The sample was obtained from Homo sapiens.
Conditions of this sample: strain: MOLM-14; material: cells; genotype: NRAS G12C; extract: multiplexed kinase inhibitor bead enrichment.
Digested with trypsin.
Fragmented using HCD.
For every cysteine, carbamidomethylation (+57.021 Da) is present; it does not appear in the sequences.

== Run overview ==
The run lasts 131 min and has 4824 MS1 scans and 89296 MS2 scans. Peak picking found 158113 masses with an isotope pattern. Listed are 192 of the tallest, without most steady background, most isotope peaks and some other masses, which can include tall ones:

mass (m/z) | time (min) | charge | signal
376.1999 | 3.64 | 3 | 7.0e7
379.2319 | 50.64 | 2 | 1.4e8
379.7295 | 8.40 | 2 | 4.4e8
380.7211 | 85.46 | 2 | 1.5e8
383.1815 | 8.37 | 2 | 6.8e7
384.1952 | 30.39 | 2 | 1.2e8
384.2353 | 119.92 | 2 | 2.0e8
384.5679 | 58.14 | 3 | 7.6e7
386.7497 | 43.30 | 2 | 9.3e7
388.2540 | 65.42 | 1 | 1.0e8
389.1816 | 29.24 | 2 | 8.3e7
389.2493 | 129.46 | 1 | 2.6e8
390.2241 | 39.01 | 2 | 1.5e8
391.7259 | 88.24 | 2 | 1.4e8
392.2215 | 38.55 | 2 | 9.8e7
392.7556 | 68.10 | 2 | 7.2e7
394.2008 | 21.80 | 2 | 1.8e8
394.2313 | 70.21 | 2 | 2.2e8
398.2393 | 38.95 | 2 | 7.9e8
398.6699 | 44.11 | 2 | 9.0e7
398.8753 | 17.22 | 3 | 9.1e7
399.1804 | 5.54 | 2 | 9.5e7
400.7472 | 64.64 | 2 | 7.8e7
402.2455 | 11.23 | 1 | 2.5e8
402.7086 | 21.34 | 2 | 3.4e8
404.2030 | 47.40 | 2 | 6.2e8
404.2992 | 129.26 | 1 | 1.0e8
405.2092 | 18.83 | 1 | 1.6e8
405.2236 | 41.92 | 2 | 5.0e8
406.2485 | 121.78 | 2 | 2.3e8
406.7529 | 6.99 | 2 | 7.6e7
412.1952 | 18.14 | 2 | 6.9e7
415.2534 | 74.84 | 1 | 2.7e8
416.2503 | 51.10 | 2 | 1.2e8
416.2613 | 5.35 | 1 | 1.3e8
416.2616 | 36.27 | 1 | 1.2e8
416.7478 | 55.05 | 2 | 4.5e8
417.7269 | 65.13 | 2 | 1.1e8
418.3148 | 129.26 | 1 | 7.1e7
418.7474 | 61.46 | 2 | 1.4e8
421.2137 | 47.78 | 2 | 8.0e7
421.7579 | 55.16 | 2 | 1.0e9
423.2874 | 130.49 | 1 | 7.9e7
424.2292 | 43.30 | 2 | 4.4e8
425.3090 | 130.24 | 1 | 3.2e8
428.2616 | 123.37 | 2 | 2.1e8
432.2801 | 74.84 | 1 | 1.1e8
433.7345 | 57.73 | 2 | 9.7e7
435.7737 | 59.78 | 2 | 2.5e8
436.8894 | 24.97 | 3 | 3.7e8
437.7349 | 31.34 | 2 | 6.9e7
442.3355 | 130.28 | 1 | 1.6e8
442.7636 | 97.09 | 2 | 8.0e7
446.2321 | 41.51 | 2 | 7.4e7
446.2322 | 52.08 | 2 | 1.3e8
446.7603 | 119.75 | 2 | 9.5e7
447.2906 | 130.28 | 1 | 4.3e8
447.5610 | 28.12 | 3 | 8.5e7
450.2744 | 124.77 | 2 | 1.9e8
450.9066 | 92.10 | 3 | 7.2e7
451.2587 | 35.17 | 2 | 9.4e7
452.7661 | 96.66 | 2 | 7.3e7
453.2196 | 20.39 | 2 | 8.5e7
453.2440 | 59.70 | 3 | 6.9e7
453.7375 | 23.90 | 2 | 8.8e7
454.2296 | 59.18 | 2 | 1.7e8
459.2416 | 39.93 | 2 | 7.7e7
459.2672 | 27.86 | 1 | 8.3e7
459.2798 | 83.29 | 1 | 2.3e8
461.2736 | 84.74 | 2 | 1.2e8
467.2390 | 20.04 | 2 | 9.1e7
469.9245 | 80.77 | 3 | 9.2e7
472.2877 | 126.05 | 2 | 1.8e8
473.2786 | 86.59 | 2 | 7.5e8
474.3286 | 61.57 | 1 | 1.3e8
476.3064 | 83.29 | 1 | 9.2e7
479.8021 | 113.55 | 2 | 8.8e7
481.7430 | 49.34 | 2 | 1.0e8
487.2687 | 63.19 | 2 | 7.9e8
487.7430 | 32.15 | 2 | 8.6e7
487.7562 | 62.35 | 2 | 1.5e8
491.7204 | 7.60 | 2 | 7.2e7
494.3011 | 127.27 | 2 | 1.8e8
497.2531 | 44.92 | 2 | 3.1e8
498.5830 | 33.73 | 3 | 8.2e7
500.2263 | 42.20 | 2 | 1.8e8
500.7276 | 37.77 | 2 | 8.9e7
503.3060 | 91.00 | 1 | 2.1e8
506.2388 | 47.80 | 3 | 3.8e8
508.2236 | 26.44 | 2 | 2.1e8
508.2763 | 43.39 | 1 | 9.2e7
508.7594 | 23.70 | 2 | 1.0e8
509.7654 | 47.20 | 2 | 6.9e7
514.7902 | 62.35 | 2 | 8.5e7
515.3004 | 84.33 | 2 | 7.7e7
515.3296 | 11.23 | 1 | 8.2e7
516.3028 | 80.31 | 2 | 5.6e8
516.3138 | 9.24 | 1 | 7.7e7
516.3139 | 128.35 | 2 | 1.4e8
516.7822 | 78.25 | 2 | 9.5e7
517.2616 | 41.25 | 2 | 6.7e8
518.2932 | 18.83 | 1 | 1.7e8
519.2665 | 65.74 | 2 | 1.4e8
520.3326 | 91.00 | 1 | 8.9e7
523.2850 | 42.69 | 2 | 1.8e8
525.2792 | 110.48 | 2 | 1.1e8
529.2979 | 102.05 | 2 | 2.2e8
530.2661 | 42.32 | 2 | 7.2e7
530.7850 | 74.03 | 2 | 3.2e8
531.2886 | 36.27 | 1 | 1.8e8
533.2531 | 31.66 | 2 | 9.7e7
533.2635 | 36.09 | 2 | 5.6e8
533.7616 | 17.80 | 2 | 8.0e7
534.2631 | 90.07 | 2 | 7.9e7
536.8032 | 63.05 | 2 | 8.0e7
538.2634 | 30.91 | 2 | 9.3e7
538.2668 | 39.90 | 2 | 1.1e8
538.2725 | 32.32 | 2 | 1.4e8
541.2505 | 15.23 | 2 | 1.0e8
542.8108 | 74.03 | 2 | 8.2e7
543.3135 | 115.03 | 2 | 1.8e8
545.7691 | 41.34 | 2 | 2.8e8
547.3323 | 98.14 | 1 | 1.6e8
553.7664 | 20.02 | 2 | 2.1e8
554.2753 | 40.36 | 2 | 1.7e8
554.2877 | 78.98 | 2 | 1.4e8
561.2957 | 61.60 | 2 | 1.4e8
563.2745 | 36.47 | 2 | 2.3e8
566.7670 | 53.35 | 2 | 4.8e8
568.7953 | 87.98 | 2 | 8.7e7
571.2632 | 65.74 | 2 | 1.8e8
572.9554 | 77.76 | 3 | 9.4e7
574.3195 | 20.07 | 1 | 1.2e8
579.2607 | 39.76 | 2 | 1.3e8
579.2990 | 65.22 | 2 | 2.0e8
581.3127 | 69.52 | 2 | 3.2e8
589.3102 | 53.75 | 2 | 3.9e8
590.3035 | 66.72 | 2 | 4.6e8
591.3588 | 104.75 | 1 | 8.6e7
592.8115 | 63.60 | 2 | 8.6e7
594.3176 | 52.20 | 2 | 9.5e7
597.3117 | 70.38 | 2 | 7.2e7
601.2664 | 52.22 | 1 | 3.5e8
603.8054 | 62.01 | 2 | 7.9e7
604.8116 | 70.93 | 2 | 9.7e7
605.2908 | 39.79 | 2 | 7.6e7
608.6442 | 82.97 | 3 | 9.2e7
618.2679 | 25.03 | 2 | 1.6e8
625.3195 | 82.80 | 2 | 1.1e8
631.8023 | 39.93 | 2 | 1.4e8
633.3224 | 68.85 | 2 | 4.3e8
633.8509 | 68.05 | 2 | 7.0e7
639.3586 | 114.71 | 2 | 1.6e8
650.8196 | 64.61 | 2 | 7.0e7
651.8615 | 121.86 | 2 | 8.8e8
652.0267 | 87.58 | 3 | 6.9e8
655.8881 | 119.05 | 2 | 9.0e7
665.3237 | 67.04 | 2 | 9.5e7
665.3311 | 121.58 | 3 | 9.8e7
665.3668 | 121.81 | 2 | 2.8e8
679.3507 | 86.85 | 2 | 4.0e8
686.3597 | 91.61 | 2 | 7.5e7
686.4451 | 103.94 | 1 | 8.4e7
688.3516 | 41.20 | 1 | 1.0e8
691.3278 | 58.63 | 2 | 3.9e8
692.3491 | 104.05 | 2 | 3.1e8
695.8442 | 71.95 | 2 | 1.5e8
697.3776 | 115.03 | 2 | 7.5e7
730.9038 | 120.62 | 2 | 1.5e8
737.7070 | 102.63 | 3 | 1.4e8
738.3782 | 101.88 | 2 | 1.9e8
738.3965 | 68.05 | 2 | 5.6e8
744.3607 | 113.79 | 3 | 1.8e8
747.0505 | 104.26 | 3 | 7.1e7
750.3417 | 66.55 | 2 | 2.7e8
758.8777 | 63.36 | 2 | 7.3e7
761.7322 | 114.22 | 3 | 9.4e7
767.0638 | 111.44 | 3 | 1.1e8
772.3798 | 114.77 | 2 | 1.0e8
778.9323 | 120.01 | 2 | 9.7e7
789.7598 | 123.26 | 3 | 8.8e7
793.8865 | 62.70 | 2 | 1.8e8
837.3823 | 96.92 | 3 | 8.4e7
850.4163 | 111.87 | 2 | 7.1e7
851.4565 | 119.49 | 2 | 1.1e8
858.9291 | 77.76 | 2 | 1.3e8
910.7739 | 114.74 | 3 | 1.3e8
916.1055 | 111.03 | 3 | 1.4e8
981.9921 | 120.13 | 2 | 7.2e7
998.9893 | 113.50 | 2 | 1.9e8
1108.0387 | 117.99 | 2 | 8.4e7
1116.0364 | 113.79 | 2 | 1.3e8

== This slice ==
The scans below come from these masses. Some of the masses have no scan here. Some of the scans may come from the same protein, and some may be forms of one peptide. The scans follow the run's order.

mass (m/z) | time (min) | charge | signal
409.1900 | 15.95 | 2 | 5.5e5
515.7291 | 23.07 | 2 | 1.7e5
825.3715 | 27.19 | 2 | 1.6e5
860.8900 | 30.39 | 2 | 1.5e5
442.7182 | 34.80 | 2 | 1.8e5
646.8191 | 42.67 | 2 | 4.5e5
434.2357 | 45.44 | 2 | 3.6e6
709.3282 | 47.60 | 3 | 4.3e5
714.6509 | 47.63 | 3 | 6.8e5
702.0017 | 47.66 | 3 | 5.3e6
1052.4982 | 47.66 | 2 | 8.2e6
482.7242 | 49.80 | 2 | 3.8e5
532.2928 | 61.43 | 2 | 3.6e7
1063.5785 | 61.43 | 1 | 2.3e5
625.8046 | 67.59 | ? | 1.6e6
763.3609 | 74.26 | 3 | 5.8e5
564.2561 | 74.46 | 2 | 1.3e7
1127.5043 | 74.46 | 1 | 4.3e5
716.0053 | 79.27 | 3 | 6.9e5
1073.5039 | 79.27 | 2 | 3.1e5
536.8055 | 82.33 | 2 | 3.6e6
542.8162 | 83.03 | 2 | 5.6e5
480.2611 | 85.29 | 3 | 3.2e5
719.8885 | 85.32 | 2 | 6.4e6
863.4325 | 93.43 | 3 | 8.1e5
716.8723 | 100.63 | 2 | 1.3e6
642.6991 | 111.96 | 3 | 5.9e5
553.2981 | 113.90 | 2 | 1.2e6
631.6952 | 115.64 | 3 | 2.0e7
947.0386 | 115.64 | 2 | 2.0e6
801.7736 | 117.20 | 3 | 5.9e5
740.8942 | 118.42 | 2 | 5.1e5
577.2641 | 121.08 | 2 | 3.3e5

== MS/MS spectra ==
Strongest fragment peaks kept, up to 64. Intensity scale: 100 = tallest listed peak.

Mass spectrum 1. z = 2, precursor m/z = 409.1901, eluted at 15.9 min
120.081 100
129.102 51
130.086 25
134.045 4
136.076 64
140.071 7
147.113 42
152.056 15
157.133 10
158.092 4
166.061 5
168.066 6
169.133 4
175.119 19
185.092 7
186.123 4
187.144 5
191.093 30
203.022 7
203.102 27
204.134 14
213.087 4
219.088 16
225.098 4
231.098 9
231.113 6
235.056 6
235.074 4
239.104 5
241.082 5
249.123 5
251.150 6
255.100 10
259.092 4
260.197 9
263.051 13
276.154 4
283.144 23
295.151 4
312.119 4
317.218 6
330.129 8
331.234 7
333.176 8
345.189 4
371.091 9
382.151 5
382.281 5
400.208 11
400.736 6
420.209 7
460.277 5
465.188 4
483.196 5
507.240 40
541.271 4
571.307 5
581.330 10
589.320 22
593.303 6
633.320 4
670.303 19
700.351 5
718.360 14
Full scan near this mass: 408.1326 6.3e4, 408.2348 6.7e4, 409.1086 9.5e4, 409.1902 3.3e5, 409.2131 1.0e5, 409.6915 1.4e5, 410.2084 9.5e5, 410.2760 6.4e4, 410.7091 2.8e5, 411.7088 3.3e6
Proposed peptide: FYSSGEK 99%
Protein: Glycogen synthase kinase-3 beta (GSK3B, P49841) (or a close relative)
Peaks accounted for: 120.08 F immonium, 136.08 Y immonium, 129.10 y1-H2O, 147.11 y1, 507.24 y5, 130.09 y1-NH3, 283.14 a2, 670.30 y6, 333.18 y3, 420.21 y4, 276.15 y2

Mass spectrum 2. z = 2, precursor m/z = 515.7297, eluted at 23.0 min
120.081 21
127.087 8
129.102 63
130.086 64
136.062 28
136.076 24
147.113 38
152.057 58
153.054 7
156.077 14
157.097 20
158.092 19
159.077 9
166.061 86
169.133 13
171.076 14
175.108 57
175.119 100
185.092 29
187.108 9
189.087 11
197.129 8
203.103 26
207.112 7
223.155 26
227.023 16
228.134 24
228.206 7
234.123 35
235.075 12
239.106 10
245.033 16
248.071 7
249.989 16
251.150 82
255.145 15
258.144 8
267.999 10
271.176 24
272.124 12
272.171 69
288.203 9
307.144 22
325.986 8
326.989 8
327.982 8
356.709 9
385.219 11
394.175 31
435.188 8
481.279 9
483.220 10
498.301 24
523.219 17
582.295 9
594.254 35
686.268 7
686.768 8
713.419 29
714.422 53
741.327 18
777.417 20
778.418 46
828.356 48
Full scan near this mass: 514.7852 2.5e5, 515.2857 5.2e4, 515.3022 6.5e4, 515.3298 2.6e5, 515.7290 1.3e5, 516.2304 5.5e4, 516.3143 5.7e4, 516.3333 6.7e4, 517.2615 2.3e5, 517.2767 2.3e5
Proposed peptide: TTSFAESCK 99%
Protein: Glycogen synthase kinase-3 beta (GSK3B, P49841)
Peaks accounted for: 130.09 y1-NH3, 129.10 y1-H2O, 175.11 a2, 828.36 y7, 147.11 y1, 594.25 y5, 394.18 y3, 185.09 b2-H2O, 203.10 b2, 307.14 y2, 120.08 F immonium, 741.33 y6, 523.22 y4, 272.12 b3-H2O, 435.19 int. SFAE

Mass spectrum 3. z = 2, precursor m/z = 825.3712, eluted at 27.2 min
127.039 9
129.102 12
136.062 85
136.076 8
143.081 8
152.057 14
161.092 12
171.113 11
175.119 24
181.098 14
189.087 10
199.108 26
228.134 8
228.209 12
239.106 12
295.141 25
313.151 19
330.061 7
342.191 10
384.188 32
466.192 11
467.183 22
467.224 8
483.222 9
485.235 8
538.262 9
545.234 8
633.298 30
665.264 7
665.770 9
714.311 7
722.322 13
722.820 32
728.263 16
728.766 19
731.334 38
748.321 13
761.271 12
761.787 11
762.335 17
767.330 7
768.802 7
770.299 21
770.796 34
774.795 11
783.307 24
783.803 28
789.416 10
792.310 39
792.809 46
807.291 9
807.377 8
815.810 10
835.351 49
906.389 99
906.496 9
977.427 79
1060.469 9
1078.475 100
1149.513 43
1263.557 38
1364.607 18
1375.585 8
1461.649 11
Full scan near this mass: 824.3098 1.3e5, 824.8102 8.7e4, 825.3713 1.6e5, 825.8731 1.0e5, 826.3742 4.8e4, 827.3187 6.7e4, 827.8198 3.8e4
Proposed peptide: STPTNATAASDANTGDR 99%
Protein: Glycogen synthase kinase-3 beta (GSK3B, P49841)
Peaks accounted for: 1078.48 y11, 906.39 y9, 977.43 y10, 835.35 y8, 1149.51 y12, 1263.56 y13, 731.33 y15 2+, 384.19 int. PTNA, 722.82 y15-NH3 2+, 633.30 y6, 199.11 int. TP, 295.14 int. PTN-H2O, 175.12 y1, 313.15 int. PTN, 1364.61 y14, 181.10 int. TP-H2O, 722.32 y15-H2O 2+, 748.32 y7, 161.09 a2, 171.11 int. TP-CO, 1461.65 y15, 189.09 b2, 483.22 b5-H2O, 1060.47 y11-H2O, 485.24 int. PTNAT, 143.08 int. AA, 545.23 y5-NH3

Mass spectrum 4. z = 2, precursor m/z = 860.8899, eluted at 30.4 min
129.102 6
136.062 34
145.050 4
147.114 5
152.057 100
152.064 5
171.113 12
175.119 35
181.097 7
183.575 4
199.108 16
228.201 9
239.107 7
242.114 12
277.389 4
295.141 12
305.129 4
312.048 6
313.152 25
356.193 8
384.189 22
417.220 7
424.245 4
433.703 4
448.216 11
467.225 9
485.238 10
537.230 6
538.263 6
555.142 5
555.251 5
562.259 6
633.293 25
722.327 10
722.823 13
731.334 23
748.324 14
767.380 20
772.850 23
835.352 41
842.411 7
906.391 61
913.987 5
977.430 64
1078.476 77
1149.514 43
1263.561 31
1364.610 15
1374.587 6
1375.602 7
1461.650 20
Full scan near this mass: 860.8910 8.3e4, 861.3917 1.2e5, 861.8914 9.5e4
Compared with scan 3, this peptide measures about 71.04 Da heavier. The peaks in common include scan 3's y9, y10, y11, y12, y13, y14, y15 and y15 2+.
Proposed peptide: ASTPTNATAASDANTGDR 99%
Protein: Glycogen synthase kinase-3 beta (GSK3B, P49841)
Peaks accounted for: 1078.48 y11, 977.43 y10, 906.39 y9, 1149.51 y12, 835.35 y8, 175.12 y1, 1263.56 y13, 633.29 y6, 313.15 int. PTN, 731.33 y15 2+, 772.85 y16-H2O 2+, 384.19 int. PTNA, 1461.65 y15, 199.11 int. TP, 1364.61 y14, 748.32 y7, 722.82 y15-NH3 2+, 242.11 b3-H2O, 295.14 int. PTN-H2O, 171.11 int. TP-CO, 448.22 y4, 485.24 int. PTNAT, 722.33 y15-H2O 2+, 181.10 int. TP-H2O, 562.26 y5

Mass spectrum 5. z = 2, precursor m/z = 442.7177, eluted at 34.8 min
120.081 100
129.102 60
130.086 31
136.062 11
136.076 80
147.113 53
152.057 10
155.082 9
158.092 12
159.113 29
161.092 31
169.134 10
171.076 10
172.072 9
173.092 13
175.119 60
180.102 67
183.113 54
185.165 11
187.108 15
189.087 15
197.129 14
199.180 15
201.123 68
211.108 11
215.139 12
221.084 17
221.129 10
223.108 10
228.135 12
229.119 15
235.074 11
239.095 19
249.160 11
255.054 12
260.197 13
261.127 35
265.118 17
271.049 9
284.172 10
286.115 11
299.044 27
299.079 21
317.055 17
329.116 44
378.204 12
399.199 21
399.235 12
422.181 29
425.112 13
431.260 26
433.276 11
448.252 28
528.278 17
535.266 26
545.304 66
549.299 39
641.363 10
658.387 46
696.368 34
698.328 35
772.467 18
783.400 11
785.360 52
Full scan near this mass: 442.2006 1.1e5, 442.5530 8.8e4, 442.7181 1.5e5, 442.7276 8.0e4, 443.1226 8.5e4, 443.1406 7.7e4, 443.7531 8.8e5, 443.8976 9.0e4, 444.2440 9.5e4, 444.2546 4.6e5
Proposed peptide: VSYICSR 99%
Protein: Glycogen synthase kinase-3 beta (GSK3B, P49841) (or a close relative)
Peaks accounted for: 136.08 Y immonium, 175.12 y1, 785.36 y6, 698.33 y5, 422.18 y3, 159.11 a2, 535.27 y4, 187.11 b2, 158.09 y1-NH3

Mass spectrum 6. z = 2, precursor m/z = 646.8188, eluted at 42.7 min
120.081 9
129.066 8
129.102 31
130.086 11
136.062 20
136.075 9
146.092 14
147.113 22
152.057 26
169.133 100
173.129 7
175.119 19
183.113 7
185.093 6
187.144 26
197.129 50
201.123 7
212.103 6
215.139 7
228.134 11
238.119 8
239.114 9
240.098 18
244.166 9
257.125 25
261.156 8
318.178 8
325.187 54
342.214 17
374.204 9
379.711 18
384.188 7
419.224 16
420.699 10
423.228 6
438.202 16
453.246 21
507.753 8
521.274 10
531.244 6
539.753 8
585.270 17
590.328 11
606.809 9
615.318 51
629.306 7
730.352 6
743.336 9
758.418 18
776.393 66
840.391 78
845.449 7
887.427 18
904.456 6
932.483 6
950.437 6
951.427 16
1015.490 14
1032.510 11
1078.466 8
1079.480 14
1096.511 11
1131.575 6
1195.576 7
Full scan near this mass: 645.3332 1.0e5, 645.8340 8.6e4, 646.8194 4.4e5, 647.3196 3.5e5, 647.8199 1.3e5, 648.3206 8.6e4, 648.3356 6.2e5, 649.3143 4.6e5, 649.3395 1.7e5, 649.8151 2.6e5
Proposed peptide: PVQQPSAFGSM(+15.99)K 99%
Protein: Glycogen synthase kinase-3 beta (GSK3B, P49841)
Peaks accounted for: 169.13 a2, 840.39 y8, 776.39 y8-CH4SO, 325.19 b3, 197.13 b2, 129.10 y1-H2O, 257.13 int. QQ, 147.11 y1, 453.25 b4, 585.27 y5, 951.43 y9-NH3, 438.20 y4, 1079.48 y10-NH3, 130.09 y1-NH3, 1096.51 y10, 228.13 int. VQ, 1032.51 y10-CH4SO, 420.70 y8 2+, 521.27 y5-CH4SO, 743.34 y7, 374.20 y4-CH4SO, 120.08 F immonium, 539.75 y10-H2O 2+, 1195.58 y11, 384.19 int. QPSA, 185.09 int. PS, 904.46 y9-CH4SO, 950.44 y9-H2O, 1131.58 y11-CH4SO

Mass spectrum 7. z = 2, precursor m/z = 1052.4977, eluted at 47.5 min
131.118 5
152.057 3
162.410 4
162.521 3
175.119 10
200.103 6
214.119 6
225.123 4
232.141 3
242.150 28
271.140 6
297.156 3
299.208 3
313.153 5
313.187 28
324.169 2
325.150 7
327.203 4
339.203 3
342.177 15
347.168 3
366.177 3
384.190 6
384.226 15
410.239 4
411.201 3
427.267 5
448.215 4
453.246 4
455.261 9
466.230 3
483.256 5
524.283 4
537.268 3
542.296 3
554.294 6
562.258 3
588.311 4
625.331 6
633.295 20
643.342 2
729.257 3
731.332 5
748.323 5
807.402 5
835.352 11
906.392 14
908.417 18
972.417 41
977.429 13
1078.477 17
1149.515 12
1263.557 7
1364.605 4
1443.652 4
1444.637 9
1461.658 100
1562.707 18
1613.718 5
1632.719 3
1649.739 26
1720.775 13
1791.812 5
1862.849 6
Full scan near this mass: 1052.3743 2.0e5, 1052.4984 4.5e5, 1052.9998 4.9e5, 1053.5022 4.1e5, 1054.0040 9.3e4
Relative to scan 4, the neutral mass is about 383.22 Da heavier. The peaks in common include scan 4's y9, y10, y11, y12, y13, y14, y15 and y15 2+.
Proposed peptide: IQAAASTPTNATAASDANTGDR 99%
Protein: Glycogen synthase kinase-3 beta (GSK3B, P49841)
Peaks accounted for: 1461.66 y15, 313.19 b3, 242.15 b2, 1649.74 y17, 633.30 y6, 1562.71 y16, 1078.48 y11, 342.18 int. QAAA, 384.23 b4, 906.39 y9, 1720.78 y18, 977.43 y10, 1149.52 y12, 835.35 y8, 175.12 y1, 455.26 b5, 1444.64 y15-NH3, 1263.56 y13, 271.14 int. QAA, 1862.85 y20, 214.12 int. AAA, 625.33 b7-H2O, 200.10 int. QA, 384.19 int. PTNA, 731.33 y15 2+, 748.32 y7, 427.27 a5, 313.15 int. PTN, 1791.81 y19, 1443.65 y15-H2O, 524.28 b6-H2O, 225.12 b2-NH3, 1364.61 y14, 448.22 y4, 347.17 y3, 562.26 y5, 1632.72 y17-NH3, 542.30 b6, 643.34 b7

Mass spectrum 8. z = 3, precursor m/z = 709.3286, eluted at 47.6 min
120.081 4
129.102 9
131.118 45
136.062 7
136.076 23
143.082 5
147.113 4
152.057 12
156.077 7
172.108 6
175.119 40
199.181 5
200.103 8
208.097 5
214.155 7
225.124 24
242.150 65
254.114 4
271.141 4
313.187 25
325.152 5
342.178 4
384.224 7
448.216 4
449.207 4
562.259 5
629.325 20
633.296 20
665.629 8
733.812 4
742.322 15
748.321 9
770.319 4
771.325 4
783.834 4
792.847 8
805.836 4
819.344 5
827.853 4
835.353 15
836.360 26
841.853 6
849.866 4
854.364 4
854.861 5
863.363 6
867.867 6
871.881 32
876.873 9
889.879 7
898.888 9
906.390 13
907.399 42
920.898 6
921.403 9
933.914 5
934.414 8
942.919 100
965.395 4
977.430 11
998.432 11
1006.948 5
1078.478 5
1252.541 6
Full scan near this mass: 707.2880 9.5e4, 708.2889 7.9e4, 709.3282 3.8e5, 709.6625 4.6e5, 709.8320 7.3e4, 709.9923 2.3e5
Proposed peptide: no peptide assigned

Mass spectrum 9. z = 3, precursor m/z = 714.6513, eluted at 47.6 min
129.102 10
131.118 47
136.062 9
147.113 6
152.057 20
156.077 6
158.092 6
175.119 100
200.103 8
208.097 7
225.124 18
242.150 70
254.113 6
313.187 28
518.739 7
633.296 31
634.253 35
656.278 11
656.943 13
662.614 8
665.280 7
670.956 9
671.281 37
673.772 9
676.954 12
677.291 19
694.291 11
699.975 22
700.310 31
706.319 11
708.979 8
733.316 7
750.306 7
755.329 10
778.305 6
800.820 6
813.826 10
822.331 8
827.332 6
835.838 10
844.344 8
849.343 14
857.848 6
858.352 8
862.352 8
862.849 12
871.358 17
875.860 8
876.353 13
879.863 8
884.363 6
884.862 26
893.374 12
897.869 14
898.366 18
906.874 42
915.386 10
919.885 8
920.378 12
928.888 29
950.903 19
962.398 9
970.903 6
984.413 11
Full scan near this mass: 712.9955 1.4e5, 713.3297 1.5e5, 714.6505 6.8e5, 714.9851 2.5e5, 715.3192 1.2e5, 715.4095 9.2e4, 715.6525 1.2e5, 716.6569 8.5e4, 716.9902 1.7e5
Proposed peptide: IQAAASTPTNATAASDANTGDR with a calcium ion in place of two protons (+37.947 Da); the site is not settled 40% or something else 60%
Protein: Glycogen synthase kinase-3 beta (GSK3B, P49841), if the peptide is right
Peaks accounted for: 175.12 y1, 242.15 b2, 906.87 y19-NH3 2+, 633.30 y6, 313.19 b3, 677.29 y21 3+ iso1, 950.90 y20 2+, 225.12 b2-NH3, 871.36 y18-NH3 2+, 676.95 y21 3+, 835.84 y17-NH3 2+, 915.39 y19 2+, 844.34 y17 2+, 879.86 y18 2+, 708.98 precursor-NH3 3+, 750.31 y15 2+, 158.09 y1-NH3

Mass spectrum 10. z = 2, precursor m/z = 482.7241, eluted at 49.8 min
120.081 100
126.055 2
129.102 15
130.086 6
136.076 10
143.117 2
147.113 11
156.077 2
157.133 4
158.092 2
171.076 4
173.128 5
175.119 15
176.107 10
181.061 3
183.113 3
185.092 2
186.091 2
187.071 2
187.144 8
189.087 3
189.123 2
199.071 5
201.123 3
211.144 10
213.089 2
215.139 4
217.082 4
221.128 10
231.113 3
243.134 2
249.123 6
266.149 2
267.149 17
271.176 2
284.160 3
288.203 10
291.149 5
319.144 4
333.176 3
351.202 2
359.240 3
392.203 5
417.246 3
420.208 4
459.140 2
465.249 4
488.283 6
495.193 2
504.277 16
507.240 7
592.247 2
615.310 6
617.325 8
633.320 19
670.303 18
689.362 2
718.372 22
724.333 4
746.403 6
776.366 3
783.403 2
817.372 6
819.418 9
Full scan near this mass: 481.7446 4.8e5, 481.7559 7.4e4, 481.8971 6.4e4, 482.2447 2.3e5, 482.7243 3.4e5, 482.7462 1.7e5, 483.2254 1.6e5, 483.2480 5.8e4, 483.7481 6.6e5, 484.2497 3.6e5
Relative to scan 1, the neutral mass is about 147.07 Da heavier. The peaks in common include that scan's y1, y3, y4, y5 and y6.
Proposed peptide: FFYSSGEK 95%
Protein: Glycogen synthase kinase-3 beta (GSK3B, P49841) (or a close relative)
Peaks accounted for: 120.08 F immonium, 670.30 y6, 267.15 a2, 129.10 y1-H2O, 147.11 y1, 136.08 Y immonium, 507.24 y5, 130.09 y1-NH3, 817.37 y7, 420.21 y4, 333.18 y3

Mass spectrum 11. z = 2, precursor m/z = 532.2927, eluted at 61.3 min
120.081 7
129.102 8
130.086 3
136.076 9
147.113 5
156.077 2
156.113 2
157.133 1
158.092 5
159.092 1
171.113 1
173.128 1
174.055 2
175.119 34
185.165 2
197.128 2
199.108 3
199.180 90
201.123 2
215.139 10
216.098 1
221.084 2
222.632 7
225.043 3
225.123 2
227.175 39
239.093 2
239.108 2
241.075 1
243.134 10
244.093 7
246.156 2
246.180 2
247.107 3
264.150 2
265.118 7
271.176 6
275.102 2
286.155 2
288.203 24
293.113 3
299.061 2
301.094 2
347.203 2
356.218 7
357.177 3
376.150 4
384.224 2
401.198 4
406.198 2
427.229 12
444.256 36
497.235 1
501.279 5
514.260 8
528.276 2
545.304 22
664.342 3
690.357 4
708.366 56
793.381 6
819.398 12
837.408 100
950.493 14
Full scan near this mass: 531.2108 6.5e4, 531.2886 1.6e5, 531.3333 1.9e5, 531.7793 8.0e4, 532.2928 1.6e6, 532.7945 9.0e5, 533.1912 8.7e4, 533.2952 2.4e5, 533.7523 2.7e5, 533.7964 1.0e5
Proposed peptide: LLEYTPTAR 99%
Protein: Glycogen synthase kinase-3 beta (GSK3B, P49841)
Peaks accounted for: 837.41 y7, 199.18 a2, 708.37 y6, 227.18 b2, 444.26 y4, 175.12 y1, 545.30 y5, 950.49 y8, 819.40 y7-H2O, 427.23 y4-NH3, 243.13 int. LE, 215.14 int. LE-CO, 136.08 Y immonium, 265.12 int. YT, 356.22 b3, 222.63 y4 2+, 158.09 y1-NH3, 690.36 y6-H2O, 293.11 int. EY, 247.11 int. YT-H2O, 199.11 int. TP, 528.28 y5-NH3, 347.20 y3, 275.10 int. EY-H2O, 246.16 y2, 264.15 y5-H2O 2+, 225.12 int. LE-H2O, 406.20 int. LEY, 171.11 int. TP-CO

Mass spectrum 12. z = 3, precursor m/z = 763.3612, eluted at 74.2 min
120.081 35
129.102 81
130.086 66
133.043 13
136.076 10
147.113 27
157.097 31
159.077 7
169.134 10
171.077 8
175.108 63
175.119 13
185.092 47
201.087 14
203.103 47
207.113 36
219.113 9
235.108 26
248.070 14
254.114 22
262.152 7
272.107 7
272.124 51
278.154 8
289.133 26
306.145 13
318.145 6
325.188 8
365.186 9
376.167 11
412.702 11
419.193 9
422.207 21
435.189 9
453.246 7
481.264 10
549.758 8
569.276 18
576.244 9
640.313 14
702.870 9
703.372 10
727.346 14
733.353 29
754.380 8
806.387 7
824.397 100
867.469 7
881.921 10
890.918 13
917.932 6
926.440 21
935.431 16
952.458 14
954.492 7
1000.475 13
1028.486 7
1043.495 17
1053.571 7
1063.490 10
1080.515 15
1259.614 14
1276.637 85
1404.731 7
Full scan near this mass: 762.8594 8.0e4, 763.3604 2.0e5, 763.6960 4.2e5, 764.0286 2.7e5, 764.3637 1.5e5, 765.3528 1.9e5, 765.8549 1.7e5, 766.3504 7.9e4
Proposed peptide: TTSFAESCKPVQQPSAFGSMK 99%
Protein: Glycogen synthase kinase-3 beta (GSK3B, P49841)
Peaks accounted for: 824.40 y8, 1276.64 y12, 129.10 y1-H2O, 130.09 y1-NH3, 175.11 a2, 272.12 b3-H2O, 185.09 b2-H2O, 203.10 b2, 207.11 int. SF-CO, 120.08 F immonium, 147.11 y1, 235.11 int. SF, 289.13 int. CK, 926.44 y17 2+, 422.21 y4, 569.28 y5, 1043.50 y19 2+, 935.43 y9-NH3, 1080.52 y10, 248.07 int. SC, 640.31 y6, 952.46 y9, 201.09 int. AE, 1259.61 y12-NH3, 727.35 y7, 890.92 y16 2+, 133.04 C(cam) immonium, 306.15 int. SFA, 412.70 y8 2+, 376.17 int. SCK, 1063.49 y10-NH3, 703.37 y13 2+ iso1, 881.92 y16-H2O 2+, 365.19 y3, 435.19 int. SFAE, 702.87 y13 2+, 419.19 b4-H2O, 219.11 int. FA, 325.19 int. PVQ, 278.15 y2, 159.08 int. SA, 806.39 y8-H2O, 1404.73 y13, 453.25 int. PVQQ, 917.93 y17-NH3 2+

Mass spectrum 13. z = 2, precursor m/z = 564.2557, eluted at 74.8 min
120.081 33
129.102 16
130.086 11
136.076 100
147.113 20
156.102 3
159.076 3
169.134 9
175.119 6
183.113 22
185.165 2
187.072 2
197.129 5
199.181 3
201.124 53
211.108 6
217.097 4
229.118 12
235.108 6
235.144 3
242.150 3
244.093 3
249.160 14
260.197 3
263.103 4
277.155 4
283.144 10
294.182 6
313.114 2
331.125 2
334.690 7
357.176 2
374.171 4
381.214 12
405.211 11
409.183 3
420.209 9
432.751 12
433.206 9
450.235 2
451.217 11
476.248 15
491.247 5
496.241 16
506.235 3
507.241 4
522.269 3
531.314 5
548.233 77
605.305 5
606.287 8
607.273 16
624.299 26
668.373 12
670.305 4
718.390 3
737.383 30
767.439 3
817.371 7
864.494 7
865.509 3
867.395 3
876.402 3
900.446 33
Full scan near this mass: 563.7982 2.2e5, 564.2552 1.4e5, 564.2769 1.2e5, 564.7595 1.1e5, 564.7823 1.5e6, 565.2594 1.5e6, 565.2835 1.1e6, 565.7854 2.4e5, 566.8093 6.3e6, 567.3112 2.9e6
Against scan 10, the neutral mass is about 163.06 Da heavier. Recurring here: scan 10's y1, y4, y5, y6 and y7.
Proposed peptide: YFFYSSGEK 99%
Protein: Glycogen synthase kinase-3 beta (GSK3B, P49841) (or a close relative)
Peaks accounted for: 136.08 Y immonium, 120.08 F immonium, 147.11 y1, 129.10 y1-H2O, 130.09 y1-NH3, 283.14 a2, 420.21 y4, 817.37 y7, 507.24 y5, 670.31 y6

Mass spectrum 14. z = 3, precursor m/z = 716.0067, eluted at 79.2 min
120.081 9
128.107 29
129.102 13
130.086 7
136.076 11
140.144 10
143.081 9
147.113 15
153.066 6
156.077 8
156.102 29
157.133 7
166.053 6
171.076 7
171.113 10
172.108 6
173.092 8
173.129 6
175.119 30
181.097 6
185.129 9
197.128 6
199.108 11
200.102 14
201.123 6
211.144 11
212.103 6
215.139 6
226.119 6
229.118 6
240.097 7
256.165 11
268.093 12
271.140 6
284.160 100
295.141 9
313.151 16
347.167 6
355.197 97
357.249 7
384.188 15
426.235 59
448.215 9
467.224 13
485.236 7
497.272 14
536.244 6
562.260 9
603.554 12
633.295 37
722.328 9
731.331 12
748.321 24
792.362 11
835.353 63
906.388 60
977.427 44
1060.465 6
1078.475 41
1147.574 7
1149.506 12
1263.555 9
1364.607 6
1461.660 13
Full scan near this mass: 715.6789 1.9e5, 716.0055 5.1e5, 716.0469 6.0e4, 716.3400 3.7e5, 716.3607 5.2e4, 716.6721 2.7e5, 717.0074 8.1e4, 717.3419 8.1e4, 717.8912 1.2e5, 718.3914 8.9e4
Against scan 7, this peptide measures about 42.02 Da heavier. The peaks in common include scan 7's y9, y10, y11, y12, y13, y14, y15 and y15 2+. Moved by the same mass: scan 7's b2 to 284.16, b3 to 355.20, b4 to 426.24, b5 to 497.27.
Proposed peptide: (+42.01)-IQAAASTPTNATAASDANTGDR 90%
Protein: Glycogen synthase kinase-3 beta (GSK3B, P49841)
Peaks accounted for: 284.16 b2, 355.20 b3, 835.35 y8, 906.39 y9, 426.24 b4, 977.43 y10, 1078.48 y11, 633.30 y6, 175.12 y1, 128.11 a1, 156.10 b1, 748.32 y7, 313.15 int. PTN, 384.19 int. PTNA, 200.10 int. QA, 497.27 b5, 1461.66 y15, 731.33 y15 2+, 1149.51 y12, 256.17 a2, 199.11 int. TP, 171.11 int. TP-CO, 722.33 y15-H2O 2+, 1263.56 y13, 295.14 int. PTN-H2O, 562.26 y5, 143.08 int. AA, 448.22 y4, 173.09 int. AT, 485.24 int. PTNAT, 347.17 y3, 181.10 int. TP-H2O, 1060.47 y11-H2O, 172.11 int. QA-CO, 1364.61 y14, 271.14 int. QAA

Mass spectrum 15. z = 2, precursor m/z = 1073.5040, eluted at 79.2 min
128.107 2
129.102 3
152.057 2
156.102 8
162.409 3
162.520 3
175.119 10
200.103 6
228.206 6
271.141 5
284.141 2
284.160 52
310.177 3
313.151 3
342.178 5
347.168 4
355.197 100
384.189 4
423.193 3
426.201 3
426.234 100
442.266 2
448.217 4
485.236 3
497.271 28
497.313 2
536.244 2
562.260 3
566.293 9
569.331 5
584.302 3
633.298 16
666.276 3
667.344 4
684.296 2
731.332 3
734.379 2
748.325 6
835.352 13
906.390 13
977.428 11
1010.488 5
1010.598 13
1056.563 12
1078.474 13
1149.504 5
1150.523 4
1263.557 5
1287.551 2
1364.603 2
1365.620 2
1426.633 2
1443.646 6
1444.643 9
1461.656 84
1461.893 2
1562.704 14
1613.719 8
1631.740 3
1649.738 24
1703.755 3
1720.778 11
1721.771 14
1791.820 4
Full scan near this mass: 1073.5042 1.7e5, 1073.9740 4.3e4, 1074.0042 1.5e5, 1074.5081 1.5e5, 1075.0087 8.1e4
The same neutral mass as scan 14, in a different charge state and at about the same time. Shared peaks include that scan's y9, y10, y11, y12, y13, y14, y15 and y15 2+.
Proposed peptide: (+42.01)-IQAAASTPTNATAASDANTGDR 90%
Protein: Glycogen synthase kinase-3 beta (GSK3B, P49841)
Peaks accounted for: 426.23 b4, 355.20 b3, 1461.66 y15, 284.16 b2, 497.27 b5, 1649.74 y17, 633.30 y6, 1562.70 y16, 1721.77 y18 iso1, 1078.47 y11, 906.39 y9, 835.35 y8, 1720.78 y18, 977.43 y10, 175.12 y1, 1444.64 y15-H2O iso1, 566.29 b6-H2O, 156.10 b1, 1443.65 y15-H2O, 748.33 y7, 200.10 int. QA, 1263.56 y13, 1149.50 y12, 342.18 int. QAAA, 271.14 int. QAA, 448.22 y4, 384.19 int. PTNA, 667.34 b7-H2O, 347.17 y3, 1791.82 y19, 562.26 y5, 313.15 int. PTN, 1631.74 y17-H2O, 731.33 y15 2+, 485.24 int. PTNAT, 584.30 b6, 1703.76 y18-NH3, 1364.60 y14, 128.11 a1

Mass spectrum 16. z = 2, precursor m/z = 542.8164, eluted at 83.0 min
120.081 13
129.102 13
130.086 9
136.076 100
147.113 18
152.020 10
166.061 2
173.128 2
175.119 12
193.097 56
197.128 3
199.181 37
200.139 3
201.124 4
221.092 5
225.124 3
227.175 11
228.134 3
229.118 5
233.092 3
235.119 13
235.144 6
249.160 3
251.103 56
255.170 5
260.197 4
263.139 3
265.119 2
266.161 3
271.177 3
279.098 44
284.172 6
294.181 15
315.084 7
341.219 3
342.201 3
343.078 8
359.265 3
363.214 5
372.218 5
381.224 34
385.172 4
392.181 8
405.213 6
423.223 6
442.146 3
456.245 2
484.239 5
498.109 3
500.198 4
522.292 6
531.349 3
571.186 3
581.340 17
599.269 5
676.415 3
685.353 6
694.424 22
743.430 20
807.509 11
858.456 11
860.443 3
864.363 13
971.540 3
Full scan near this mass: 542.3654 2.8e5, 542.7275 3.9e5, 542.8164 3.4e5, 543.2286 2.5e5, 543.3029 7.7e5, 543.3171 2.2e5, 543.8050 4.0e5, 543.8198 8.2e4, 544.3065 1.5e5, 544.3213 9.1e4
Proposed peptide: LLDPDTAVLK 99%
Protein: Glycogen synthase kinase-3 beta (GSK3B, P49841)
Peaks accounted for: 199.18 a2, 743.43 y7, 147.11 y1, 129.10 y1-H2O, 227.18 b2, 858.46 y8, 130.09 y1-NH3, 363.21 y7-H2O 2+, 372.22 y7 2+, 260.20 y2, 342.20 b3, 359.27 y3, 531.35 y5, 971.54 y9

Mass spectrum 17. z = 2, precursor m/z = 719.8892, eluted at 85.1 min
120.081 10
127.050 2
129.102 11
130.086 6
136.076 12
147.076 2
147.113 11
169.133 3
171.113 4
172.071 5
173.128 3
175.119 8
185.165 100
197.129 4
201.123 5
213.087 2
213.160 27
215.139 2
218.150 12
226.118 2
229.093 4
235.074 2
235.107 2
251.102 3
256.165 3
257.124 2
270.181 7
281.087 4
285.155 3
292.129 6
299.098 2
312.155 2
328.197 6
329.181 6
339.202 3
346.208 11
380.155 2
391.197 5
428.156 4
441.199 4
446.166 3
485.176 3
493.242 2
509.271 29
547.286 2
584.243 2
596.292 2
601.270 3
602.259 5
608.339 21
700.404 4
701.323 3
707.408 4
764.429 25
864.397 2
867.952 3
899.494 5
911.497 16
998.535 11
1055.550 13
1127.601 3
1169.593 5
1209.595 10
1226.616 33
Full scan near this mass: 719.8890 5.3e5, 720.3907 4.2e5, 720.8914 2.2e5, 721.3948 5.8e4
Proposed peptide: VIGNGSFGVVYQAK 99%
Protein: Glycogen synthase kinase-3 beta (GSK3B, P49841)
Peaks accounted for: 185.17 a2, 1226.62 y12, 509.27 y4, 213.16 b2, 764.43 y7, 608.34 y5, 911.50 y8, 1055.55 y10, 218.15 y2, 136.08 Y immonium, 346.21 y3, 998.54 y9, 129.10 y1-H2O, 147.11 y1, 1209.60 y12-NH3, 120.08 F immonium, 270.18 b3, 329.18 y3-NH3, 328.20 y3-H2O, 130.09 y1-NH3, 292.13 int. YQ, 172.07 int. GN, 391.20 int. VYQ, 1169.59 y11, 201.12 y2-NH3, 707.41 y6, 171.11 int. IG, 229.09 int. GNG, 256.17 int. GVV, 285.16 int. IGN, 235.11 int. SF

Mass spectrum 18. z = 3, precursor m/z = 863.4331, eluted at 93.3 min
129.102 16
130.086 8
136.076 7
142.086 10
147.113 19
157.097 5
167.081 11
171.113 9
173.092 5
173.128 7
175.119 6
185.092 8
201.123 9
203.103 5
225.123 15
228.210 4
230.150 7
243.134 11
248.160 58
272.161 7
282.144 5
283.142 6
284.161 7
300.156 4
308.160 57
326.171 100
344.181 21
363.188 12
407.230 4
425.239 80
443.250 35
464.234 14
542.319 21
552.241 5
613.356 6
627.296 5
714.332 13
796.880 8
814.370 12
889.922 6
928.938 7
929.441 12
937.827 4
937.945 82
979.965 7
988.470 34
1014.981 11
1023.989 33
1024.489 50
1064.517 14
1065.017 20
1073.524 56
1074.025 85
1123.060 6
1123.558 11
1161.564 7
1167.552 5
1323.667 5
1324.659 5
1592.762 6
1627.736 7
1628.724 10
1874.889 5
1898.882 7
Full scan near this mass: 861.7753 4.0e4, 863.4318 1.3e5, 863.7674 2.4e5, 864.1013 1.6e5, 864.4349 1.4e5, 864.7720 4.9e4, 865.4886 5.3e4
Proposed peptide: (+42.01)-VTTVVATPGQGPDRPQEVSYTDTK 90%
Protein: Glycogen synthase kinase-3 beta (GSK3B, P49841)
Peaks accounted for: 326.17 b3-H2O, 1074.03 y20 2+ iso1, 937.95 y17 2+, 425.24 b4-H2O, 248.16 y2, 1073.52 y20 2+, 1024.49 y19 2+ iso1, 443.25 b4, 988.47 y18 2+, 1023.99 y19 2+, 344.18 b3, 542.32 b5, 1065.02 y20-NH3 2+, 147.11 y1, 129.10 y1-H2O, 225.12 b2-H2O, 464.23 y4, 1064.52 y20-H2O 2+, 714.33 y6, 929.44 y17-NH3 2+, 363.19 y3, 1123.56 y21 2+ iso1, 1014.98 y19-H2O 2+, 243.13 b2, 142.09 b1, 171.11 int. VA, 201.12 int. TV, 796.88 y14 2+, 185.09 int. TT-H2O, 130.09 y1-NH3, 136.08 Y immonium, 979.97 y18-NH3 2+, 272.16 int. VAT, 173.13 int. TV-CO, 928.94 y17-H2O 2+, 230.15 y2-H2O, 1123.06 y21 2+, 613.36 b6, 1592.76 y14, 283.14 int. PGQ, 203.10 int. TT, 1167.55 y10, 173.09 y3-H2O 2+, 627.30 y5, 1874.89 y17, 552.24 int. PGQGPD

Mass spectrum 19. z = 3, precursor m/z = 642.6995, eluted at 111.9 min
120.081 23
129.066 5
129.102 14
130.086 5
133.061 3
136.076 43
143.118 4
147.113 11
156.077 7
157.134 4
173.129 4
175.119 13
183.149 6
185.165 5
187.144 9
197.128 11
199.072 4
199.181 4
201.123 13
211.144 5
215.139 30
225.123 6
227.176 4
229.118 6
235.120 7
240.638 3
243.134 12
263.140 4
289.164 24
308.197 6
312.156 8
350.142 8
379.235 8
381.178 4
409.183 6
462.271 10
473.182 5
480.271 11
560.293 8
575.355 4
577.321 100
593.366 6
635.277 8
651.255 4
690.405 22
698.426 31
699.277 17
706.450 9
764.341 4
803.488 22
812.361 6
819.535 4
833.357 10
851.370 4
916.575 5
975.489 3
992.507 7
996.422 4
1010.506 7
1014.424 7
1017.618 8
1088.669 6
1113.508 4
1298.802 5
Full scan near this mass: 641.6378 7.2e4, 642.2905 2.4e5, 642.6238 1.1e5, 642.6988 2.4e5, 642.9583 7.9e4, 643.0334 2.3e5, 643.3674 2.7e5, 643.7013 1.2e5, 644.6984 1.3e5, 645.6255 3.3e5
Proposed peptide: ELSSNPPLATILIPPHAR 99%
Protein: Glycogen synthase kinase-3 beta (GSK3B, P49841)
Peaks accounted for: 577.32 y5, 698.43 y13 2+, 215.14 a2, 289.16 y5 2+, 690.41 y6, 803.49 y7, 201.12 int. LS, 175.12 y1, 243.13 b2, 480.27 y4, 1017.62 y9, 312.16 b3-H2O, 560.29 y5-NH3, 379.24 int. PPLA, 992.51 b10-H2O, 235.12 int. PH, 1010.51 b10, 593.37 int. PPLATI, 308.20 int. PPL, 1088.67 y10, 183.15 int. PL-CO, 225.12 b2-H2O, 916.58 y8, 1298.80 y12, 211.14 int. PL, 173.13 int. LS-CO, 227.18 int. IL, 199.18 int. IL-CO, 240.64 y4 2+

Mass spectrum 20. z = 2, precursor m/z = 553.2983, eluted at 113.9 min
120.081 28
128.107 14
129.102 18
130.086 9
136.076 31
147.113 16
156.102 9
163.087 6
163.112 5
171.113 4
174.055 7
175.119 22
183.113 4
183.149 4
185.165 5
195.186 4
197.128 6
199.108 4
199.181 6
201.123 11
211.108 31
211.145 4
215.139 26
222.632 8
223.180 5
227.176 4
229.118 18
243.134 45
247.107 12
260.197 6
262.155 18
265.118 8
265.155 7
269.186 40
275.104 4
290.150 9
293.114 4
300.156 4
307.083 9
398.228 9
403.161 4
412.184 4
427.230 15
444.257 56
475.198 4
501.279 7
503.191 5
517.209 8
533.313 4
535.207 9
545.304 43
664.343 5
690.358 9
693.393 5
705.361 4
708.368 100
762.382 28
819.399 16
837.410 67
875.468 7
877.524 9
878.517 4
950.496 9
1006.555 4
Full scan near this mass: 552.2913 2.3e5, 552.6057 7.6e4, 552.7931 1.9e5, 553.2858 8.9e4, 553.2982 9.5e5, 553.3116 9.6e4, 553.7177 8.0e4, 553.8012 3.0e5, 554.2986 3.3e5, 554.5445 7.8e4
Compared with scan 11, the neutral mass is about 42.01 Da heavier. Shared peaks include that scan's y1, y4, y4 2+, y5, y6, y7 and y8. Moved by the same mass: that scan's b2 to 269.19, b3 to 398.23.
Proposed peptide: (+42.01)-LLEYTPTAR 85% or something else 15%
Protein: Glycogen synthase kinase-3 beta (GSK3B, P49841)
Peaks accounted for: 708.37 y6, 837.41 y7, 444.26 y4, 243.13 int. LE, 545.30 y5, 269.19 b2, 136.08 Y immonium, 215.14 int. LE-CO, 175.12 y1, 819.40 y7-H2O, 427.23 y4-NH3, 128.11 a1, 247.11 int. YT-H2O, 156.10 b1, 398.23 b3, 690.36 y6-H2O, 950.50 y8, 265.12 int. YT, 222.63 y4 2+, 171.11 int. TP-CO, 275.10 int. EY-H2O, 199.11 int. TP, 293.11 int. EY, 300.16 int. TPT

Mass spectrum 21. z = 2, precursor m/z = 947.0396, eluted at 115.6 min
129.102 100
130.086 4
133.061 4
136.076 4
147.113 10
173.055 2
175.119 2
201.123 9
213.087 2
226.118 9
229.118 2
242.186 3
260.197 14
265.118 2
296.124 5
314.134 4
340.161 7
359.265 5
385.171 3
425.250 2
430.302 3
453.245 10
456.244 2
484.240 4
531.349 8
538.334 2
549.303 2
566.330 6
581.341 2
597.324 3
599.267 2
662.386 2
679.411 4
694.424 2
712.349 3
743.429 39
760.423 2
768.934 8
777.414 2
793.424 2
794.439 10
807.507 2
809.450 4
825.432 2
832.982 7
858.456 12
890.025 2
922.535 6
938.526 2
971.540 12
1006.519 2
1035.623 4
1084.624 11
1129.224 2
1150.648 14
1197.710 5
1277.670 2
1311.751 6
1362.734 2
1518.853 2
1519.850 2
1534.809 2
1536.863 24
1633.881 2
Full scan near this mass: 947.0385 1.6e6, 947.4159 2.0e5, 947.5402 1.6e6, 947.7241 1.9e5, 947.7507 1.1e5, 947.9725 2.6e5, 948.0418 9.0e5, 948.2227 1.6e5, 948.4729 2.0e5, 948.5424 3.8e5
Against scan 16, the neutral mass is about 808.45 Da heavier. The peaks in common include scan 16's y1, y2, y3, y5, y7, y8 and y9. Shifted by that mass: scan 16's b2 to 1035.62 (b9 here), b3 to 1150.65 (b10 here).
Proposed peptide: DIKPQNLLLDPDTAVLK 99%
Protein: Glycogen synthase kinase-3 beta (GSK3B, P49841)
Peaks accounted for: 129.10 y1-H2O, 743.43 y7, 1536.86 y14, 260.20 y2, 1150.65 b10, 971.54 y9, 858.46 y8, 1084.62 y10, 147.11 y1, 453.25 int. PQNL, 201.12 a2, 226.12 int. PQ, 531.35 y5, 768.93 y14 2+, 340.16 int. PQN, 832.98 y15 2+, 566.33 int. PQNLL, 1311.75 y12, 922.54 b8, 359.27 y3, 1197.71 y11, 296.12 int. PDT-H2O, 484.24 int. PDTAV, 130.09 y1-NH3, 1035.62 b9, 679.41 int. PQNLLL, 809.45 b7, 314.13 int. PDT, 242.19 y2-H2O, 385.17 int. PDTA, 597.32 int. PDTAVL, 430.30 y4, 213.09 int. DP, 1519.85 y14-H2O iso1, 1534.81 b14, 229.12 b2, 1518.85 y14-H2O, 760.42 y14-NH3 2+, 1362.73 b12, 938.53 precursor-NH3 2+, 1633.88 b15

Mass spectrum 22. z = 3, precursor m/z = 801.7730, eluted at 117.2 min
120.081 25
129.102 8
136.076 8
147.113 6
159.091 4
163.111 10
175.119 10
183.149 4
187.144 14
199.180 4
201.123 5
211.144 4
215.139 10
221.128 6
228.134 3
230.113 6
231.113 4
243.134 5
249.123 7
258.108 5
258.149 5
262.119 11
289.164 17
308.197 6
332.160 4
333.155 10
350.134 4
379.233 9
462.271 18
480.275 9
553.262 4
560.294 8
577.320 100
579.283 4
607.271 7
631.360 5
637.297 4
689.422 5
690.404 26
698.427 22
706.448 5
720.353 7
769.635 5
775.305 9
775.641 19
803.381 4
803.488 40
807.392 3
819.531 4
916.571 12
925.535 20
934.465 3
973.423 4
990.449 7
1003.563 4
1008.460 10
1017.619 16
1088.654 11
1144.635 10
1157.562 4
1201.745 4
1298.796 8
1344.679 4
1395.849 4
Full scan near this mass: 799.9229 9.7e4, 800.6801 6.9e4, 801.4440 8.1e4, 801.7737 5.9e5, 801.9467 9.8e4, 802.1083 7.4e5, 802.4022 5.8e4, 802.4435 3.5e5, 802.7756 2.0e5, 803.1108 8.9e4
Relative to scan 19, the neutral mass is about 477.22 Da heavier. The peaks in common include scan 19's y5 2+, y6, y7, y8, y9, y10, y12 and y13 2+. Moved by the same mass: that scan's b2 to 720.35 (b6 here).
Proposed peptide: FTTQELSSNPPLATILIPPHAR 99%
Protein: Glycogen synthase kinase-3 beta (GSK3B, P49841)
Peaks accounted for: 577.32 y5, 803.49 y7, 690.40 y6, 120.08 F immonium, 698.43 y13 2+, 289.16 y5 2+, 1017.62 y9, 187.14 int. TI-CO, 916.57 y8, 1088.65 y10, 215.14 int. TI, 175.12 y1, 1008.46 b9, 379.23 int. PPLA, 1298.80 y12, 560.29 y5-NH3, 607.27 b5, 990.45 b9-H2O, 720.35 b6, 249.12 b2, 308.20 int. PPL, 230.11 int. TQ, 221.13 a2, 201.12 int. LS, 243.13 int. EL, 689.42 y13-H2O 2+, 258.11 int. QE, 1395.85 y13, 183.15 int. PL-CO, 332.16 b3-H2O, 211.14 int. PL, 1201.75 y11, 231.11 b2-H2O, 807.39 b7

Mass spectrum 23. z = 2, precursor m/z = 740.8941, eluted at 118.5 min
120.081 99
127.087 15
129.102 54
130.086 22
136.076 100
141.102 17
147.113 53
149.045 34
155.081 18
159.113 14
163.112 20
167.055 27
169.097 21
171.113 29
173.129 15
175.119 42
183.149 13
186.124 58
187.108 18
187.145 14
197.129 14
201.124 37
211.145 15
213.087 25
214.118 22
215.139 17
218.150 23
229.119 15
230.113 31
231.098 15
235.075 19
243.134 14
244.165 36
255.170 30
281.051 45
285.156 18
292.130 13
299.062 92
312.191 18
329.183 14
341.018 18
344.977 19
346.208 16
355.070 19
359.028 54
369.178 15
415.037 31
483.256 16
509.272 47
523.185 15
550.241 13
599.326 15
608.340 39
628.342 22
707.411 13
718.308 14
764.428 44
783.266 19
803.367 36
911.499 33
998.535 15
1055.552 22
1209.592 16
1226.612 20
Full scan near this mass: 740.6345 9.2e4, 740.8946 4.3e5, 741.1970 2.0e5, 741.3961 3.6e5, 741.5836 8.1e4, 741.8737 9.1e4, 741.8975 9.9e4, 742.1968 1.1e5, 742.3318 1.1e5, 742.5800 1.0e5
Compared with scan 17, this peptide measures about 42.01 Da heavier. Recurring here: scan 17's y4, y5, y6, y7, y8, y9, y10 and y12. Shifted by that mass: scan 17's b2 to 255.17, b3 to 312.19.
Proposed peptide: (+42.01)-VIGNGSFGVVYQAK 85% or something else 15%
Protein: Glycogen synthase kinase-3 beta (GSK3B, P49841)
Peaks accounted for: 136.08 Y immonium, 120.08 F immonium, 129.10 y1-H2O, 147.11 y1, 509.27 y4, 764.43 y7, 608.34 y5, 201.12 y2-NH3, 911.50 y8, 255.17 b2, 218.15 y2, 130.09 y1-NH3, 1055.55 y10, 1226.61 y12, 285.16 int. IGN, 312.19 b3, 346.21 y3, 483.26 b5, 1209.59 y12-NH3, 998.54 y9, 329.18 y3-NH3, 707.41 y6, 292.13 int. GSF

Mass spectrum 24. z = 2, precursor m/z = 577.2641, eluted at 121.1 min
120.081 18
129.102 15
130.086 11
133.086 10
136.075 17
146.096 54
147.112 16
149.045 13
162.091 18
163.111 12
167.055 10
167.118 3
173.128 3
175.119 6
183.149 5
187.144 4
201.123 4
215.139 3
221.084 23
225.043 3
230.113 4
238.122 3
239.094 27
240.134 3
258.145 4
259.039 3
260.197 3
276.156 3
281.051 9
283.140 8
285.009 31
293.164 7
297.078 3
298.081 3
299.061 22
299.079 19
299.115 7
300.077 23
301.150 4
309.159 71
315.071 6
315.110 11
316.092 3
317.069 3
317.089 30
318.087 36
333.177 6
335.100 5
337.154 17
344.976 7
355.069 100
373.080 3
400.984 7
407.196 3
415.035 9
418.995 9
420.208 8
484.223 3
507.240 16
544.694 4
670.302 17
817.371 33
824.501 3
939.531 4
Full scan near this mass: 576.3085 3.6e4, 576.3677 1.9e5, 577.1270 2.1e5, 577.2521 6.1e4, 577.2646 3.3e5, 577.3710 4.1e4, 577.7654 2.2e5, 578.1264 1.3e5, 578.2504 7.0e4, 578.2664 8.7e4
Compared with scan 13, the neutral mass is about 26.02 Da heavier. Recurring here: that scan's y1, y4, y5, y6 and y7.
Proposed peptide: (+26.02)-YFFYSSGEK 85% or something else 15%
Protein: Glycogen synthase kinase-3 beta (GSK3B, P49841) (or a close relative)
Peaks accounted for: 309.16 a2, 817.37 y7, 120.08 F immonium, 162.09 a1, 670.30 y6, 337.15 b2, 136.08 Y immonium, 147.11 y1, 507.24 y5, 129.10 y1-H2O, 130.09 y1-NH3, 420.21 y4, 333.18 y3, 258.15 y2-H2O, 484.22 b3, 276.16 y2

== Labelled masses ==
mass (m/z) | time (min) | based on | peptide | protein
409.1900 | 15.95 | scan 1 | FYSSGEK | GSK3B (or a close relative)
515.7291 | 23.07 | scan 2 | TTSFAESCK | GSK3B
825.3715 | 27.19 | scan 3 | STPTNATAASDANTGDR | GSK3B
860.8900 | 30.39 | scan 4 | ASTPTNATAASDANTGDR | GSK3B
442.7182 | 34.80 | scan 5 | VSYICSR | GSK3B (or a close relative)
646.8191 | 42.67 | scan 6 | PVQQPSAFGSM(+15.99)K | GSK3B
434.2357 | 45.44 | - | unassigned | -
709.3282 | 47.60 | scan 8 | unassigned | -
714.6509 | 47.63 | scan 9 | IQAAASTPTNATAASDANTGDR and a calcium ion in place of two protons (+37.947 Da), position not fixed by the fragments (only a guess) | GSK3B, if the peptide is right
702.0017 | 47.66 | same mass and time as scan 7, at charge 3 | IQAAASTPTNATAASDANTGDR | GSK3B
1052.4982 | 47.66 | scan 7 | IQAAASTPTNATAASDANTGDR | GSK3B
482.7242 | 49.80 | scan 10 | FFYSSGEK | GSK3B (or a close relative)
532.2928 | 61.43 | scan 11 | LLEYTPTAR | GSK3B
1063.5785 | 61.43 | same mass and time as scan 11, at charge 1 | LLEYTPTAR | GSK3B
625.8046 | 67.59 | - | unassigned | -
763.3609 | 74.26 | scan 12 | TTSFAESCKPVQQPSAFGSMK | GSK3B
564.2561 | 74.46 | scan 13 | YFFYSSGEK | GSK3B (or a close relative)
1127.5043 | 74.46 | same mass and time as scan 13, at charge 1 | YFFYSSGEK | GSK3B (or a close relative)
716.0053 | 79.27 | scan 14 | (+42.01)-IQAAASTPTNATAASDANTGDR | GSK3B
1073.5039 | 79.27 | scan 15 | (+42.01)-IQAAASTPTNATAASDANTGDR | GSK3B
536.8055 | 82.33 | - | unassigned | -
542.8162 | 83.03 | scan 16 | LLDPDTAVLK | GSK3B
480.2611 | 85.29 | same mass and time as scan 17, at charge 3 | VIGNGSFGVVYQAK | GSK3B
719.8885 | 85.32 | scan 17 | VIGNGSFGVVYQAK | GSK3B
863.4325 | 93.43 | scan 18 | (+42.01)-VTTVVATPGQGPDRPQEVSYTDTK | GSK3B
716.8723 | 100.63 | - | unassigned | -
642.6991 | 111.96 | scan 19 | ELSSNPPLATILIPPHAR | GSK3B
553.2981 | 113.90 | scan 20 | (+42.01)-LLEYTPTAR | GSK3B
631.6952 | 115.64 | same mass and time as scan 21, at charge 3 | DIKPQNLLLDPDTAVLK | GSK3B
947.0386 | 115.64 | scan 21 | DIKPQNLLLDPDTAVLK | GSK3B
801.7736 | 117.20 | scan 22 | FTTQELSSNPPLATILIPPHAR | GSK3B
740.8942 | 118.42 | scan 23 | (+42.01)-VIGNGSFGVVYQAK | GSK3B
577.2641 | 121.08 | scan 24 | (+26.02)-YFFYSSGEK | GSK3B (or a close relative)

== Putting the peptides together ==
- Scans 1, 2, 3, 4, 5, 6, 7, 10, 11, 12, 13, 14, 15, 16, 17, 18, 19, 20, 21, 22, 23 and 24: 17 peptides of Glycogen synthase kinase-3 beta (GSK3B, P49841). These scans cover residues 7-27, 37-74, 114-122, 181-197, 214-220, 320-328 and 362-405 of its 420 residues. 4 of the peptides could also come from a close relative. Scan 9 may belong here too.